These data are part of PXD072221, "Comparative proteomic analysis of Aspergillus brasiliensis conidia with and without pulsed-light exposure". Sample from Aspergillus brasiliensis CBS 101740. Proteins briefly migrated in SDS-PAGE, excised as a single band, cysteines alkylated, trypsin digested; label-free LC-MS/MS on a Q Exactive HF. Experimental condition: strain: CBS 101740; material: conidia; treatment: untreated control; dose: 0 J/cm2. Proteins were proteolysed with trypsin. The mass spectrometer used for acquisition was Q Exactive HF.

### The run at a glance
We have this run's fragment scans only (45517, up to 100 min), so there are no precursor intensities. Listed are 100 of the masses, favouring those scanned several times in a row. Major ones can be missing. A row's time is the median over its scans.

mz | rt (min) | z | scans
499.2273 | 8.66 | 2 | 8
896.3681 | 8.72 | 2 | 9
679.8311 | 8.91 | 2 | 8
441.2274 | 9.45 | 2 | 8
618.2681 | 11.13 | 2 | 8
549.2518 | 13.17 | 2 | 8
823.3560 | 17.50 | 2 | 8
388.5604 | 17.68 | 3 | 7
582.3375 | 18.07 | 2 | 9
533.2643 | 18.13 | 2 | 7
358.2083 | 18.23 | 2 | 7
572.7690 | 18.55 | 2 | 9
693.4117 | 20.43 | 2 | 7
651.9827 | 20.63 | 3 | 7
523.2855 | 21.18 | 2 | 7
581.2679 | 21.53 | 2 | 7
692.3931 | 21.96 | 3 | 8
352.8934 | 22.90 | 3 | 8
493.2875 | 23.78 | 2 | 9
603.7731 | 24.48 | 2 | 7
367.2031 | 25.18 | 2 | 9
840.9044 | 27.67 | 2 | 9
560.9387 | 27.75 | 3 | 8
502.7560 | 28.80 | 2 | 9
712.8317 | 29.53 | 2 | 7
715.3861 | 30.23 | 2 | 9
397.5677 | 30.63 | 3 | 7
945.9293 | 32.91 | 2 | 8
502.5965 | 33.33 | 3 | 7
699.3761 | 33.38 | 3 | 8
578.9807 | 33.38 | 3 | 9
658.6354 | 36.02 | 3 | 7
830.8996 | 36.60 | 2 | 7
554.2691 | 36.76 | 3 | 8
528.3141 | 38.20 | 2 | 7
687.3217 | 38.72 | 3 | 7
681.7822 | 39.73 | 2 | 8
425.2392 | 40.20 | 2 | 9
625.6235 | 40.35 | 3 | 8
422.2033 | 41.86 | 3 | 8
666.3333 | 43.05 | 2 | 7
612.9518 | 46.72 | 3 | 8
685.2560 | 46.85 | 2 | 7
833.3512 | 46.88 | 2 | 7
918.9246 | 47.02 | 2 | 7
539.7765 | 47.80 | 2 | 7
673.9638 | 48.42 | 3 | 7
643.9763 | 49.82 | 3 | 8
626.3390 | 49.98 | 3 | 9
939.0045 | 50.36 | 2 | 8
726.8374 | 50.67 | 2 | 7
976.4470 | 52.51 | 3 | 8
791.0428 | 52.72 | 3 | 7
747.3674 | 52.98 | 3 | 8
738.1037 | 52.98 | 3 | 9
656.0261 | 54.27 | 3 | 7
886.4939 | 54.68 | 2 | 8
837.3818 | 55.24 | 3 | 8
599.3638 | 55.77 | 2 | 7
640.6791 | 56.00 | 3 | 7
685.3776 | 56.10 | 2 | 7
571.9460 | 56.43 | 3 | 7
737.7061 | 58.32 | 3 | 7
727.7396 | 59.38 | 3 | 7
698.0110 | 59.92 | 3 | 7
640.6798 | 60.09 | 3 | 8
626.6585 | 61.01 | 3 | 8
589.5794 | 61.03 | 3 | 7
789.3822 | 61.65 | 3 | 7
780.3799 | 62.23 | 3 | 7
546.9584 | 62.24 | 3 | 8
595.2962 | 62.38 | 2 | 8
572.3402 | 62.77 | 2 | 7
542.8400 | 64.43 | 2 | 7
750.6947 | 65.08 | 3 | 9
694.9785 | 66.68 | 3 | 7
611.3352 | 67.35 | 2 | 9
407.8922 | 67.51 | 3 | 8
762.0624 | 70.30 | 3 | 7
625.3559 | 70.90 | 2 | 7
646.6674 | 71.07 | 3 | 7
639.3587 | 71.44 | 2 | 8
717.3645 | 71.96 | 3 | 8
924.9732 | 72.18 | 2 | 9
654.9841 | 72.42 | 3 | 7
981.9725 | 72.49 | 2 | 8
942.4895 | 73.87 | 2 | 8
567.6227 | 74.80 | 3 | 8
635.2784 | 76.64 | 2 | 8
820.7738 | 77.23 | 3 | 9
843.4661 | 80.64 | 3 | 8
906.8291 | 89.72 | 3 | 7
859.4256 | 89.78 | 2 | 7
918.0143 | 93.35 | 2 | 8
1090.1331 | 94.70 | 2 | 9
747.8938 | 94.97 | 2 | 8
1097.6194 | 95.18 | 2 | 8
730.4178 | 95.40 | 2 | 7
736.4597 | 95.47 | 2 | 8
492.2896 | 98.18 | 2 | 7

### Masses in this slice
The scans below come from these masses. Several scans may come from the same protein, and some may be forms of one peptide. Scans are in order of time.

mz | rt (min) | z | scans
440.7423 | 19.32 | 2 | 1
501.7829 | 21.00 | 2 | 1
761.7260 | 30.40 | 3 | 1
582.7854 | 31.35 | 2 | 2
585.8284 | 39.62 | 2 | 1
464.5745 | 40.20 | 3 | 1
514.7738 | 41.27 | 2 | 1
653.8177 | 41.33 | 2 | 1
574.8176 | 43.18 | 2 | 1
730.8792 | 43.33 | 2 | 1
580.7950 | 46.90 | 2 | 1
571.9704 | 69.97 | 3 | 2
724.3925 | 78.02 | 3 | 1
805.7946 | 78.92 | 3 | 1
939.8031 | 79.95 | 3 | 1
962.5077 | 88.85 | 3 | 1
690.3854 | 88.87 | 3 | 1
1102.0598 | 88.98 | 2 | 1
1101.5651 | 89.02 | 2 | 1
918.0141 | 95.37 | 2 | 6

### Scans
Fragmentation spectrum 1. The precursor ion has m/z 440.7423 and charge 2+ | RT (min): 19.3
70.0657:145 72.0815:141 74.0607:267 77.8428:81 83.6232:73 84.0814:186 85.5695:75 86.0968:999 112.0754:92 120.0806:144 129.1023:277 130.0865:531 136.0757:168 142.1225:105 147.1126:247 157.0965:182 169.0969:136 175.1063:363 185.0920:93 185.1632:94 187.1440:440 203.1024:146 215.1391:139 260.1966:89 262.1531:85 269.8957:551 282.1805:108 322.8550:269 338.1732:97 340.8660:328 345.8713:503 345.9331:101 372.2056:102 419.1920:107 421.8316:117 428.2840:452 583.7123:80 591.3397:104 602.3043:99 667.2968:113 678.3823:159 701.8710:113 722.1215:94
Peaks accounted for: y1 +K (147.1126), y2 +I (260.1966), y4 +PA (428.2840), y6 +SY (678.3823), b2 +TT (203.1024), y1-H2O (129.1023), y1-NH3 (130.0865), b2-H2O (185.0920), a1 (74.0607), a2 (175.1063), PA internal (169.0969), PAI internal (282.1805), SYPA internal (419.1920), immonium P (70.0657), immonium K-NH3 (84.0814), immonium L/I (86.0968), immonium Y (136.0757)
Sequence: TTSYPAIK [almost certain]
From: sphingolipid C(9)-methyltransferase (ASPBRDRAFT_34826, A0A1L9U4Z8)

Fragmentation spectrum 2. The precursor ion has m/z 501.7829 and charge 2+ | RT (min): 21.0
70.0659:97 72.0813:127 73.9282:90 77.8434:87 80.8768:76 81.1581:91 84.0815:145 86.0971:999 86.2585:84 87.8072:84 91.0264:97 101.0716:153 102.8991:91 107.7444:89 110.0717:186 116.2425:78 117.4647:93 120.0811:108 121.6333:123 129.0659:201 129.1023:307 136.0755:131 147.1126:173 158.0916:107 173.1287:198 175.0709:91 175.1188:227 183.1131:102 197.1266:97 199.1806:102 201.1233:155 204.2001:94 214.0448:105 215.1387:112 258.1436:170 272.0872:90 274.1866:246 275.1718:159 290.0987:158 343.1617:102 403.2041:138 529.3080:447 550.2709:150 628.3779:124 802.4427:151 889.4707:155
Peaks accounted for: y1 +R (175.1188), y2 +V (274.1866), y5 +PSA (529.3080), y6 +V (628.3779), y8 +SS (802.4427), y9 +S (889.4707), b2 +IS (201.1233), y1-NH3 (158.0916), b2-H2O (183.1131), a2 (173.1287), SS internal (175.0709), VP internal (197.1266), SAV internal (258.1436), immonium P (70.0659), immonium V (72.0813), immonium L/I (86.0971)
Sequence: ISSSVPSAVR [almost certain]
From: E3 ubiquitin-protein ligase listerin (ASPBRDRAFT_41189, A0A1L9UPA4)

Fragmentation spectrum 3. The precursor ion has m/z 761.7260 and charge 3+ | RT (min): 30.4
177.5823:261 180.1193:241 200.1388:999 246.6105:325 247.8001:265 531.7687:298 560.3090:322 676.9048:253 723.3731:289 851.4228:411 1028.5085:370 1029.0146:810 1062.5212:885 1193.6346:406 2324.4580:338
Peaks accounted for: y6 (560.3090), y7 +Y (723.3731), y8 +Q (851.4228), y10 +PN (1062.5212), y10++ (531.7687), y19++ (1028.5085), a2 (200.1388), y19++ 13C (1029.0146)
Sequence: NINSTHRVEGIPNQYGLSGAR [highly likely]
From: sphingolipid C(9)-methyltransferase (ASPBRDRAFT_34826, A0A1L9U4Z8)

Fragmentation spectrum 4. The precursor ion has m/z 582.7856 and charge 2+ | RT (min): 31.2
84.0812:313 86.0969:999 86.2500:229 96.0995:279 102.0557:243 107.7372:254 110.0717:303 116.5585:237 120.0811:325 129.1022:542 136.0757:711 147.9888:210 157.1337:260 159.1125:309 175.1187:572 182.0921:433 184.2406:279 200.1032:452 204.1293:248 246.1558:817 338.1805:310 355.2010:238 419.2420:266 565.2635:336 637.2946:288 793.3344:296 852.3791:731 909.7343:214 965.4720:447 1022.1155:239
Peaks accounted for: y1 +R (175.1187), y2 +A (246.1558), y5 +FED (637.2946), y7 +TN (852.3791), y8 +I (965.4720), b2 +QA (200.1032), b2-H2O (182.0921), immonium L/I (86.0969), immonium E (102.0557), immonium F (120.0811)
Sequence: QAITNFEDAR [almost certain]
From: Serine/threonine-protein phosphatase (ASPBRDRAFT_54300, A0A1L9UL65)

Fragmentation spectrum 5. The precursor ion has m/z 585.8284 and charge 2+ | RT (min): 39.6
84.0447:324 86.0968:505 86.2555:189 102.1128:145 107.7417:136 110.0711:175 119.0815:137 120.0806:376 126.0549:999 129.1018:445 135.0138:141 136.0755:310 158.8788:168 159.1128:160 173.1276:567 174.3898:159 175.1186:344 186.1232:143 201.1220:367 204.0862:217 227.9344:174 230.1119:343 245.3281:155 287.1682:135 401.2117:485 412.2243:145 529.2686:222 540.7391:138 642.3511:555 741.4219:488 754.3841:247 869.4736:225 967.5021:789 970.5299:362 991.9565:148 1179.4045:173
Peaks accounted for: y1 +R (175.1186), y3 +PE (401.2117), y4 +Q (529.2686), y5 +L (642.3511), y6 +V (741.4219), y7 +Q (869.4736), y8 +T (970.5299), b2 +SL (201.1220), a2 (173.1276), immonium E-H2O (84.0447), immonium L/I (86.0968)
Sequence: SLTQVLQPER [almost certain]
From: C2H2-type domain-containing protein (ASPBRDRAFT_38129, A0A1L9UVX4)

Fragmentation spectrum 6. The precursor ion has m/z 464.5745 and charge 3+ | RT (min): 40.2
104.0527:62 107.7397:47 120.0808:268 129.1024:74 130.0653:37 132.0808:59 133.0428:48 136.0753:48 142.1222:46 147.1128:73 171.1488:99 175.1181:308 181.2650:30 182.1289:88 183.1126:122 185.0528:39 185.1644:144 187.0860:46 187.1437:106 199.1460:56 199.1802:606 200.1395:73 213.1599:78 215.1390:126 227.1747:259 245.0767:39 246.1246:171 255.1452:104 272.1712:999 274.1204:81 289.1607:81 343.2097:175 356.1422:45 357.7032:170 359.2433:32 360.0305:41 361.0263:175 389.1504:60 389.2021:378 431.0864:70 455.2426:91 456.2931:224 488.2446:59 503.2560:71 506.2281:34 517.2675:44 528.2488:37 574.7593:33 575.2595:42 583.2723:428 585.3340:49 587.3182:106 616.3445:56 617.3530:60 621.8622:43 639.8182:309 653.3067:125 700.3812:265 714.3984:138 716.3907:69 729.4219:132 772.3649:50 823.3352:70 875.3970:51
Peaks accounted for: y1 +R (175.1181), y2 +P (272.1712), y3 +A (343.2097), y6++ +YRD (389.2021), y8++ +LD (503.2560), y9++ +C[+57.0215] (583.2723), y10++ +L (639.8182), b2 +IL (227.1747), y2-NH3 (255.1452), y7-NH3 (875.3970), y9-NH3++ (574.7593), a2 (199.1802), LC[+57.0215]-CO internal (246.1246), LC[+57.0215] internal (274.1204), C[+57.0215]LD internal (389.1504), immonium C(cam) (133.0428), immonium Y (136.0753), y9-NH3++ 13C (575.2595)
Sequence: ILC[+57.0215]LDYRDAPR [almost certain]
From: sphingolipid C(9)-methyltransferase (ASPBRDRAFT_34826, A0A1L9U4Z8)

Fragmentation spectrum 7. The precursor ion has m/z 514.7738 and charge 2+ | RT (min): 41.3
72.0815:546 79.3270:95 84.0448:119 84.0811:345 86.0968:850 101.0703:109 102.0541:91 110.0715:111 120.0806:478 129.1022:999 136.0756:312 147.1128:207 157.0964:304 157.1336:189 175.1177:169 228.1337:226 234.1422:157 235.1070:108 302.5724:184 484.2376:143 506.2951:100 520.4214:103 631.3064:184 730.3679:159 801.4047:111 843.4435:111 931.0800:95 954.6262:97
Peaks accounted for: y1 +K (147.1128), y2 +S (234.1422), y4 +SY (484.2376), y5 +F (631.3064), y6 +V (730.3679), y7 +A (801.4047), b2 +GV (157.0964), b3 +A (228.1337), a2 (129.1022), FS internal (235.1070), immonium V (72.0815), immonium K-NH3 (84.0811), immonium F (120.0806), immonium Y (136.0756)
Sequence: GVAAVFSYSK [almost certain]
From: SH3 domain-containing protein (ASPBRDRAFT_113005, A0A1L9V184)

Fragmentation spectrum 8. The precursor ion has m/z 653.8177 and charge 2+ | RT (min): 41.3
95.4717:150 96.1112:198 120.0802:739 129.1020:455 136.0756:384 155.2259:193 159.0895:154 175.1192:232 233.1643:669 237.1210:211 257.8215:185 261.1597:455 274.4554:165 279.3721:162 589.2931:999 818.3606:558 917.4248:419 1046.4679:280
Peaks accounted for: y1 +R (175.1192), y5 (589.2931), y8 +GGD (818.3606), y9 +V (917.4248), y10 +E (1046.4679), b2 +LF (261.1597), a2 (233.1643), immonium F (120.0802)
Sequence: LFEVGGDPSETR [highly likely]
From: Serine/threonine-protein phosphatase (ASPBRDRAFT_54300, A0A1L9UL65)

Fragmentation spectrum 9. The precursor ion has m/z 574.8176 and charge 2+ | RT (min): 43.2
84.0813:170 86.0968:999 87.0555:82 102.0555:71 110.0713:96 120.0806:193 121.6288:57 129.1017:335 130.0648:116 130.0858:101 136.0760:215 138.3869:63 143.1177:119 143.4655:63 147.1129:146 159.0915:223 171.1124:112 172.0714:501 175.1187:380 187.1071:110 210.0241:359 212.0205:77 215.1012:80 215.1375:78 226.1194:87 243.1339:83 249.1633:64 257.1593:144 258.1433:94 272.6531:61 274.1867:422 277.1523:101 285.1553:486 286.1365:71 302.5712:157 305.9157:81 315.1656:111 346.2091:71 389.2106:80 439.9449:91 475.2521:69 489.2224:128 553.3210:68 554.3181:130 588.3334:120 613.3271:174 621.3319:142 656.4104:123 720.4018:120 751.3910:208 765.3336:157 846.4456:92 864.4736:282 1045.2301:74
Peaks accounted for: y1 +K (147.1129), y3 +AQ (346.2091), y4 +E (475.2521), y5 +L (588.3334), y6 +Y (751.3910), y7 +I (864.4736), b2 +NG (172.0714), b3 +I (285.1553), y1-H2O (129.1017), y1-NH3 (130.0858), y2-NH3 (258.1433), a1 (87.0555), a3 (257.1593), immonium K-NH3 (84.0813), immonium L/I (86.0968), immonium E (102.0555), immonium Y (136.0760)
Sequence: NGIIYLEAQK [almost certain]
From: Probable Xaa-Pro aminopeptidase PEPP (ASPBRDRAFT_135871, A0A1L9U7G4)

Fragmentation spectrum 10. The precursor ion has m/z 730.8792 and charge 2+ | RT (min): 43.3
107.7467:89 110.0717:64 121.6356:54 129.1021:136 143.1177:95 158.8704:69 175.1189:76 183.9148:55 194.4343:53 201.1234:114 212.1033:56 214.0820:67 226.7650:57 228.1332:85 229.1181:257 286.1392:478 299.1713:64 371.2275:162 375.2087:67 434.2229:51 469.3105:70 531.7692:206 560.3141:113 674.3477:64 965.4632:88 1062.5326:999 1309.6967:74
Relative to scan 3, the neutral mass is about 822.41 Da lighter. The peaks in common include scan 3's y6, y10 and y10++.
Peaks accounted for: y1 +R (175.1189), y6 (560.3141), y10 (1062.5326), y10++ (531.7692), b2 +VE (229.1181), b3 +G (286.1392), a2 (201.1234), PN internal (212.1033)
Sequence: VEGIPNQYGLSGAR [highly likely]
From: sphingolipid C(9)-methyltransferase (ASPBRDRAFT_34826, A0A1L9U4Z8)

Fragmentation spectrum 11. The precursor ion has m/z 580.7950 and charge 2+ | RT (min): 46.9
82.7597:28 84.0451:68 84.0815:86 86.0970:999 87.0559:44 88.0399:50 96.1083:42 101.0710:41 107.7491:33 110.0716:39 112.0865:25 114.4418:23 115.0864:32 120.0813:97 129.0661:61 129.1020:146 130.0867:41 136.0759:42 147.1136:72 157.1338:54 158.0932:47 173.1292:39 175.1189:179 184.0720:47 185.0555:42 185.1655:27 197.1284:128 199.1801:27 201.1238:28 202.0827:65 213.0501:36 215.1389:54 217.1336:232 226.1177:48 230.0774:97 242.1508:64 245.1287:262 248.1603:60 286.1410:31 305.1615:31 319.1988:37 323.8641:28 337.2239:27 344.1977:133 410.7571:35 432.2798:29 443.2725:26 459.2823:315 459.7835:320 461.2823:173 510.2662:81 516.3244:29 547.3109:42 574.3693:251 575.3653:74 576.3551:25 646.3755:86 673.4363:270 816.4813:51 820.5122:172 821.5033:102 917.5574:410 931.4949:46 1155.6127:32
Peaks accounted for: y1 +K (147.1136), y2 +T (248.1603), y3 +A (319.1988), y4 +L (432.2798), y5 +D (547.3109), y6 +V (646.3755), y8 +GL (816.4813), y9 +D (931.4949), b2 +ND (230.0774), y1-H2O (129.1020), y1-NH3 (130.0867), b2-NH3 (213.0501), a1 (87.0559), a2 (202.0827), DGL internal (286.1410), immonium K-NH3 (84.0815), immonium L/I (86.0970), immonium D (88.0399)
Sequence: NDDGLVDLATK [almost certain]
From: Probable Xaa-Pro aminopeptidase PEPP (ASPBRDRAFT_135871, A0A1L9U7G4)

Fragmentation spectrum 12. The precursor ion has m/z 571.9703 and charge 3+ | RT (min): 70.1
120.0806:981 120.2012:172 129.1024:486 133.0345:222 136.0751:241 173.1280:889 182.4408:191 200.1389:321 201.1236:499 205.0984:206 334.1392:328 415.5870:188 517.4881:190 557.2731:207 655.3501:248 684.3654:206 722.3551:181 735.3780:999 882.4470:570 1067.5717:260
Peaks accounted for: y6 (735.3780), y7 +F (882.4470), y9 +GK (1067.5717), y11++ +EI (655.3501), b2 +SL (201.1236), a2 (173.1280), FG internal (205.0984), FGE internal (334.1392), immonium F (120.0806)
Sequence: SLFGEIGKFPTFQSR [highly likely]
From: Nucleoporin Nup159/Nup146 N-terminal domain-containing protein (ASPBRDRAFT_111806, A0A1L9V1Y5)

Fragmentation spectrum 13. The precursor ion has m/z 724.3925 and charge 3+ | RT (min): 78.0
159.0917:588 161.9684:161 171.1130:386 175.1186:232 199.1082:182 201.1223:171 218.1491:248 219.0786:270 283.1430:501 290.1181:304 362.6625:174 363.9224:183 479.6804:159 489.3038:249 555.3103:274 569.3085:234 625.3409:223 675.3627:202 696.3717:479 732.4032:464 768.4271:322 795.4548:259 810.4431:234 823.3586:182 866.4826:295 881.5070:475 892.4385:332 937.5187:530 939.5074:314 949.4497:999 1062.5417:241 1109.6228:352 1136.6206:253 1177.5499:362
Peaks accounted for: y2 +AK (218.1491), y5 +GTL (489.3038), y7 +GW (732.4032), y8 +C[+57.0215] (892.4385), y9 +G (949.4497), y10 +L (1062.5417), y11 +D (1177.5499), b2 +IG (171.1130), b8 (768.4271), b9 +L (881.5070), b11 +LD (1109.6228), b11++ (555.3103), y2-NH3 (201.1223), immonium W (159.0917)
Sequence: IGVKPGDTLLDLGC[+57.0215]GWGTLAK [almost certain]
From: sphingolipid C(9)-methyltransferase (ASPBRDRAFT_34826, A0A1L9U4Z8)
Probable second peptide in the scan: M[+15.9949]AAAGC[+57.0215]QLLNWAAVAAEIHR/3 at m/z 723.69, with y1 (175.1186), b2 (219.0786), b3 (290.1181), y5 (625.3409), y8 (866.4826), y9 (937.5187)

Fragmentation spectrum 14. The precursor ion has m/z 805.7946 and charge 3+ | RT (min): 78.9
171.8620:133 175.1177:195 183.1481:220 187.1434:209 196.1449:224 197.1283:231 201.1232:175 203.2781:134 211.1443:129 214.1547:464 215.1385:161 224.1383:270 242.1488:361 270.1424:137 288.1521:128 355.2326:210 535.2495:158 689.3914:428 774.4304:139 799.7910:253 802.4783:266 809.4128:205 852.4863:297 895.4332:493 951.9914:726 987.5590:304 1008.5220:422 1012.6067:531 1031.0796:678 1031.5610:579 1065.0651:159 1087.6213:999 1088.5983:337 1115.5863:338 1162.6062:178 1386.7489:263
Peaks accounted for: y1 +R (175.1177), y6 (689.3914), y7 +L (802.4783), y9 +PL (1012.6067), y19++ (987.5590), y20++ +S (1031.0796), y21++ +L (1087.6213), b2 +QL (242.1488), b3 +L (355.2326), b2-H2O (224.1383), b8-NH3 (852.4863), b14-NH3 (1386.7489), a2 (214.1547), prec-H2O+++ (799.7910), PL-CO internal (183.1481), TI-CO internal (187.1434), TI-H2O internal (197.1283), LS internal (201.1232), PL internal (211.1443), TI internal (215.1385), PPPGAD internal (535.2495)
Sequence: QLLSGTIRPPPGADPLLTVLNSR [highly likely]
From: SH3 domain-containing protein (ASPBRDRAFT_113005, A0A1L9V184)

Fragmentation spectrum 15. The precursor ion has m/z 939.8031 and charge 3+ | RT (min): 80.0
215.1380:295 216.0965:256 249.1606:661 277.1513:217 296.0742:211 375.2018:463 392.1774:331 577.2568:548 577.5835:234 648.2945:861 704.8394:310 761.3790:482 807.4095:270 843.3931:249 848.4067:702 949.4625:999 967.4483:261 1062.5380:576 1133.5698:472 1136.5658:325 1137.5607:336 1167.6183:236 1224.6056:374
Peaks accounted for: y4 (375.2018), y6 +SD (577.2568), y7 +A (648.2945), y8 +I (761.3790), y9 +S (848.4067), y10 +T (949.4625), y11 +L (1062.5380), y12 +A (1133.5698), b2 +LY (277.1513), b3 +D (392.1774), b14++ (807.4095), a2 (249.1606), LT internal (215.1380)
Sequence: LYDVDQVLHTTDVNAALTSIASDGNGK [highly likely]
From: Probable Xaa-Pro aminopeptidase PEPP (ASPBRDRAFT_135871, A0A1L9U7G4)

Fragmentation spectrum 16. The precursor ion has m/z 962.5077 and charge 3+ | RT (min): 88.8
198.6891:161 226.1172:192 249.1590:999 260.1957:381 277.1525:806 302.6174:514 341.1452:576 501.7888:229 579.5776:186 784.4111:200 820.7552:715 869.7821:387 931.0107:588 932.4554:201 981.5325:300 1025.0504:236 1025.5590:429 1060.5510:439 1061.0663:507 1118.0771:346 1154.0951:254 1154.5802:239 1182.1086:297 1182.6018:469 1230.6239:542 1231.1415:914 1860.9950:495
Peaks accounted for: y2 +IK (260.1957), y17 (1860.9950), y17++ (931.0107), y18++ +T (981.5325), y19++ +S (1025.0504), y21++ +DA (1118.0771), y23++ +GA (1182.1086), y24++ +P (1230.6239), y24+++ (820.7552), y25+++ +F (869.7821), b2 +YI (277.1525), a2 (249.1590), PGA internal (226.1172), PGAD internal (341.1452), y19++ 13C (1025.5590), y23++ 13C (1182.6018)
Sequence: YIFPGADASTPLGFVVDRLEAAGFEIK picked at isotope +2 [highly likely]
From: sphingolipid C(9)-methyltransferase (ASPBRDRAFT_34826, A0A1L9U4Z8)

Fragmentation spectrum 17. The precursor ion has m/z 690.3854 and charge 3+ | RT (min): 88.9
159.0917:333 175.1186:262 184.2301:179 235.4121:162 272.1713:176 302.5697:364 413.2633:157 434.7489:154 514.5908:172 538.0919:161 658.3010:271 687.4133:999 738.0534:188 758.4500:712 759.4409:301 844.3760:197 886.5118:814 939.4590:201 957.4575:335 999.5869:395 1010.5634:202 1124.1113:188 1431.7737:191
Peaks accounted for: y1 +R (175.1186), y6 (687.4133), y7 +A (758.4500), y8 +Q (886.5118), y9 +I (999.5869), b6 (658.3010), b8 +LW (957.4575), y8-H2O++ (434.7489), b8-H2O (939.4590), immonium W (159.0917)
Sequence: LTEDQALWIIQAGTQLLR [highly likely]
From: Serine/threonine-protein phosphatase (ASPBRDRAFT_54300, A0A1L9UL65)

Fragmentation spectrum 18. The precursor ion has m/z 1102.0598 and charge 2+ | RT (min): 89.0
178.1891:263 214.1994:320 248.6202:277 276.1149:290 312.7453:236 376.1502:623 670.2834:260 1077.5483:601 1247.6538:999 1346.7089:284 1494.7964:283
Peaks accounted for: y10 (1077.5483), y12 +GI (1247.6538), y13 +V (1346.7089), PYD internal (376.1502), PYDFF internal (670.2834)
Sequence: VSPYDFFVGIGDINSSFLPK picked at isotope +1 [about even]
From: RNA polymerase II subunit A C-terminal domain phosphatase (ASPBRDRAFT_393227, A0A1L9UWW0), if the peptide is right

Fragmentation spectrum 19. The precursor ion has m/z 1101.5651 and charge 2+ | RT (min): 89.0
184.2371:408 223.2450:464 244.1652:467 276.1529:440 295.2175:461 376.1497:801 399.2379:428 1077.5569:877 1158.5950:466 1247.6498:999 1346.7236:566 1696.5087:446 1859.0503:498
Peaks accounted for: y2 +PK (244.1652), y10 (1077.5569), y12 +GI (1247.6498), y13 +V (1346.7236), PYD internal (376.1497)
Sequence: VSPYDFFVGIGDINSSFLPK [about even]
From: RNA polymerase II subunit A C-terminal domain phosphatase (ASPBRDRAFT_393227, A0A1L9UWW0), if the peptide is right

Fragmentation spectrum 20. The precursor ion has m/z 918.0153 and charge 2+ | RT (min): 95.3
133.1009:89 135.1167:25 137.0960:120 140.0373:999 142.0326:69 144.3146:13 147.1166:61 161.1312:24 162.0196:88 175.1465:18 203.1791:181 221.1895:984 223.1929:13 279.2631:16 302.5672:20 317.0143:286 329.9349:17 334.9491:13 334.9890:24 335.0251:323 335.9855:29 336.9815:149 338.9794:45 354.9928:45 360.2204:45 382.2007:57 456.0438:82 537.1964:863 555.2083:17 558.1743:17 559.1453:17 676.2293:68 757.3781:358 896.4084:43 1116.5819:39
Peaks accounted for: no assignments
Sequence: none found

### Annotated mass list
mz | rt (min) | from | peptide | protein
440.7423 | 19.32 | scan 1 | TTSYPAIK | sphingolipid C(9)-methyltransferase (A0A1L9U4Z8)
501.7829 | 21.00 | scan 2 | ISSSVPSAVR | E3 ubiquitin-protein ligase listerin (A0A1L9UPA4)
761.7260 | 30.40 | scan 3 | NINSTHRVEGIPNQYGLSGAR | sphingolipid C(9)-methyltransferase (A0A1L9U4Z8)
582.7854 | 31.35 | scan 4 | QAITNFEDAR | Serine/threonine-protein phosphatase (A0A1L9UL65)
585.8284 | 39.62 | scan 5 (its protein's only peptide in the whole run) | SLTQVLQPER | C2H2-type domain-containing protein (A0A1L9UVX4) (rests on one peptide)
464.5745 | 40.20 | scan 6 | ILC[+57.0215]LDYRDAPR | sphingolipid C(9)-methyltransferase (A0A1L9U4Z8)
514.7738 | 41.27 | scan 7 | GVAAVFSYSK | SH3 domain-containing protein (A0A1L9V184)
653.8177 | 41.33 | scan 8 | LFEVGGDPSETR | Serine/threonine-protein phosphatase (A0A1L9UL65)
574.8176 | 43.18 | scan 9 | NGIIYLEAQK | Probable Xaa-Pro aminopeptidase PEPP (A0A1L9U7G4)
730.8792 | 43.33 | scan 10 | VEGIPNQYGLSGAR | sphingolipid C(9)-methyltransferase (A0A1L9U4Z8)
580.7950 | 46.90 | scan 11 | NDDGLVDLATK | Probable Xaa-Pro aminopeptidase PEPP (A0A1L9U7G4)
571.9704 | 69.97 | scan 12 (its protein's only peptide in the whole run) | SLFGEIGKFPTFQSR | Nucleoporin Nup159/Nup146 N-terminal domain-containing protein (A0A1L9V1Y5) (rests on one peptide)
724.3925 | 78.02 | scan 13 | IGVKPGDTLLDLGC[+57.0215]GWGTLAK | sphingolipid C(9)-methyltransferase (A0A1L9U4Z8)
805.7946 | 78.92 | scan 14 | QLLSGTIRPPPGADPLLTVLNSR | SH3 domain-containing protein (A0A1L9V184)
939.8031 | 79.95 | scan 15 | LYDVDQVLHTTDVNAALTSIASDGNGK | Probable Xaa-Pro aminopeptidase PEPP (A0A1L9U7G4)
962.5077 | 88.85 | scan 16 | YIFPGADASTPLGFVVDRLEAAGFEIK picked at isotope +2 | sphingolipid C(9)-methyltransferase (A0A1L9U4Z8)
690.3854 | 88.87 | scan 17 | LTEDQALWIIQAGTQLLR | Serine/threonine-protein phosphatase (A0A1L9UL65)
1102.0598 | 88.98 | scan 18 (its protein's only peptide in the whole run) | VSPYDFFVGIGDINSSFLPK picked at isotope +1 (uncertain) | RNA polymerase II subunit A C-terminal domain phosphatase (A0A1L9UWW0), if the peptide is right (rests on one peptide)
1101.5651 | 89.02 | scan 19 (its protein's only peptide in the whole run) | VSPYDFFVGIGDINSSFLPK (uncertain) | RNA polymerase II subunit A C-terminal domain phosphatase (A0A1L9UWW0), if the peptide is right (rests on one peptide)
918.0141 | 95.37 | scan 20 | unknown | -

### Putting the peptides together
- Scans 1, 3, 6, 10, 13 and 16: 6 peptides of sphingolipid C(9)-methyltransferase (ASPBRDRAFT_34826, A0A1L9U4Z8). These scans cover residues 33-40, 252-272, 311-321, 385-411 and 476-496 of its 516 residues.
- Scans 4, 8 and 17: 3 peptides of Serine/threonine-protein phosphatase (ASPBRDRAFT_54300, A0A1L9UL65). These scans cover residues 78-95, 123-134 and 481-490 of its 560 residues.
- Scans 7 and 14: 2 peptides of SH3 domain-containing protein (ASPBRDRAFT_113005, A0A1L9V184). These scans cover residues 151-160 and 194-216 of its 411 residues.
- Scans 9, 11 and 15: 3 peptides of Probable Xaa-Pro aminopeptidase PEPP (ASPBRDRAFT_135871, A0A1L9U7G4). These scans cover residues 33-42, 110-136 and 245-255 of its 466 residues.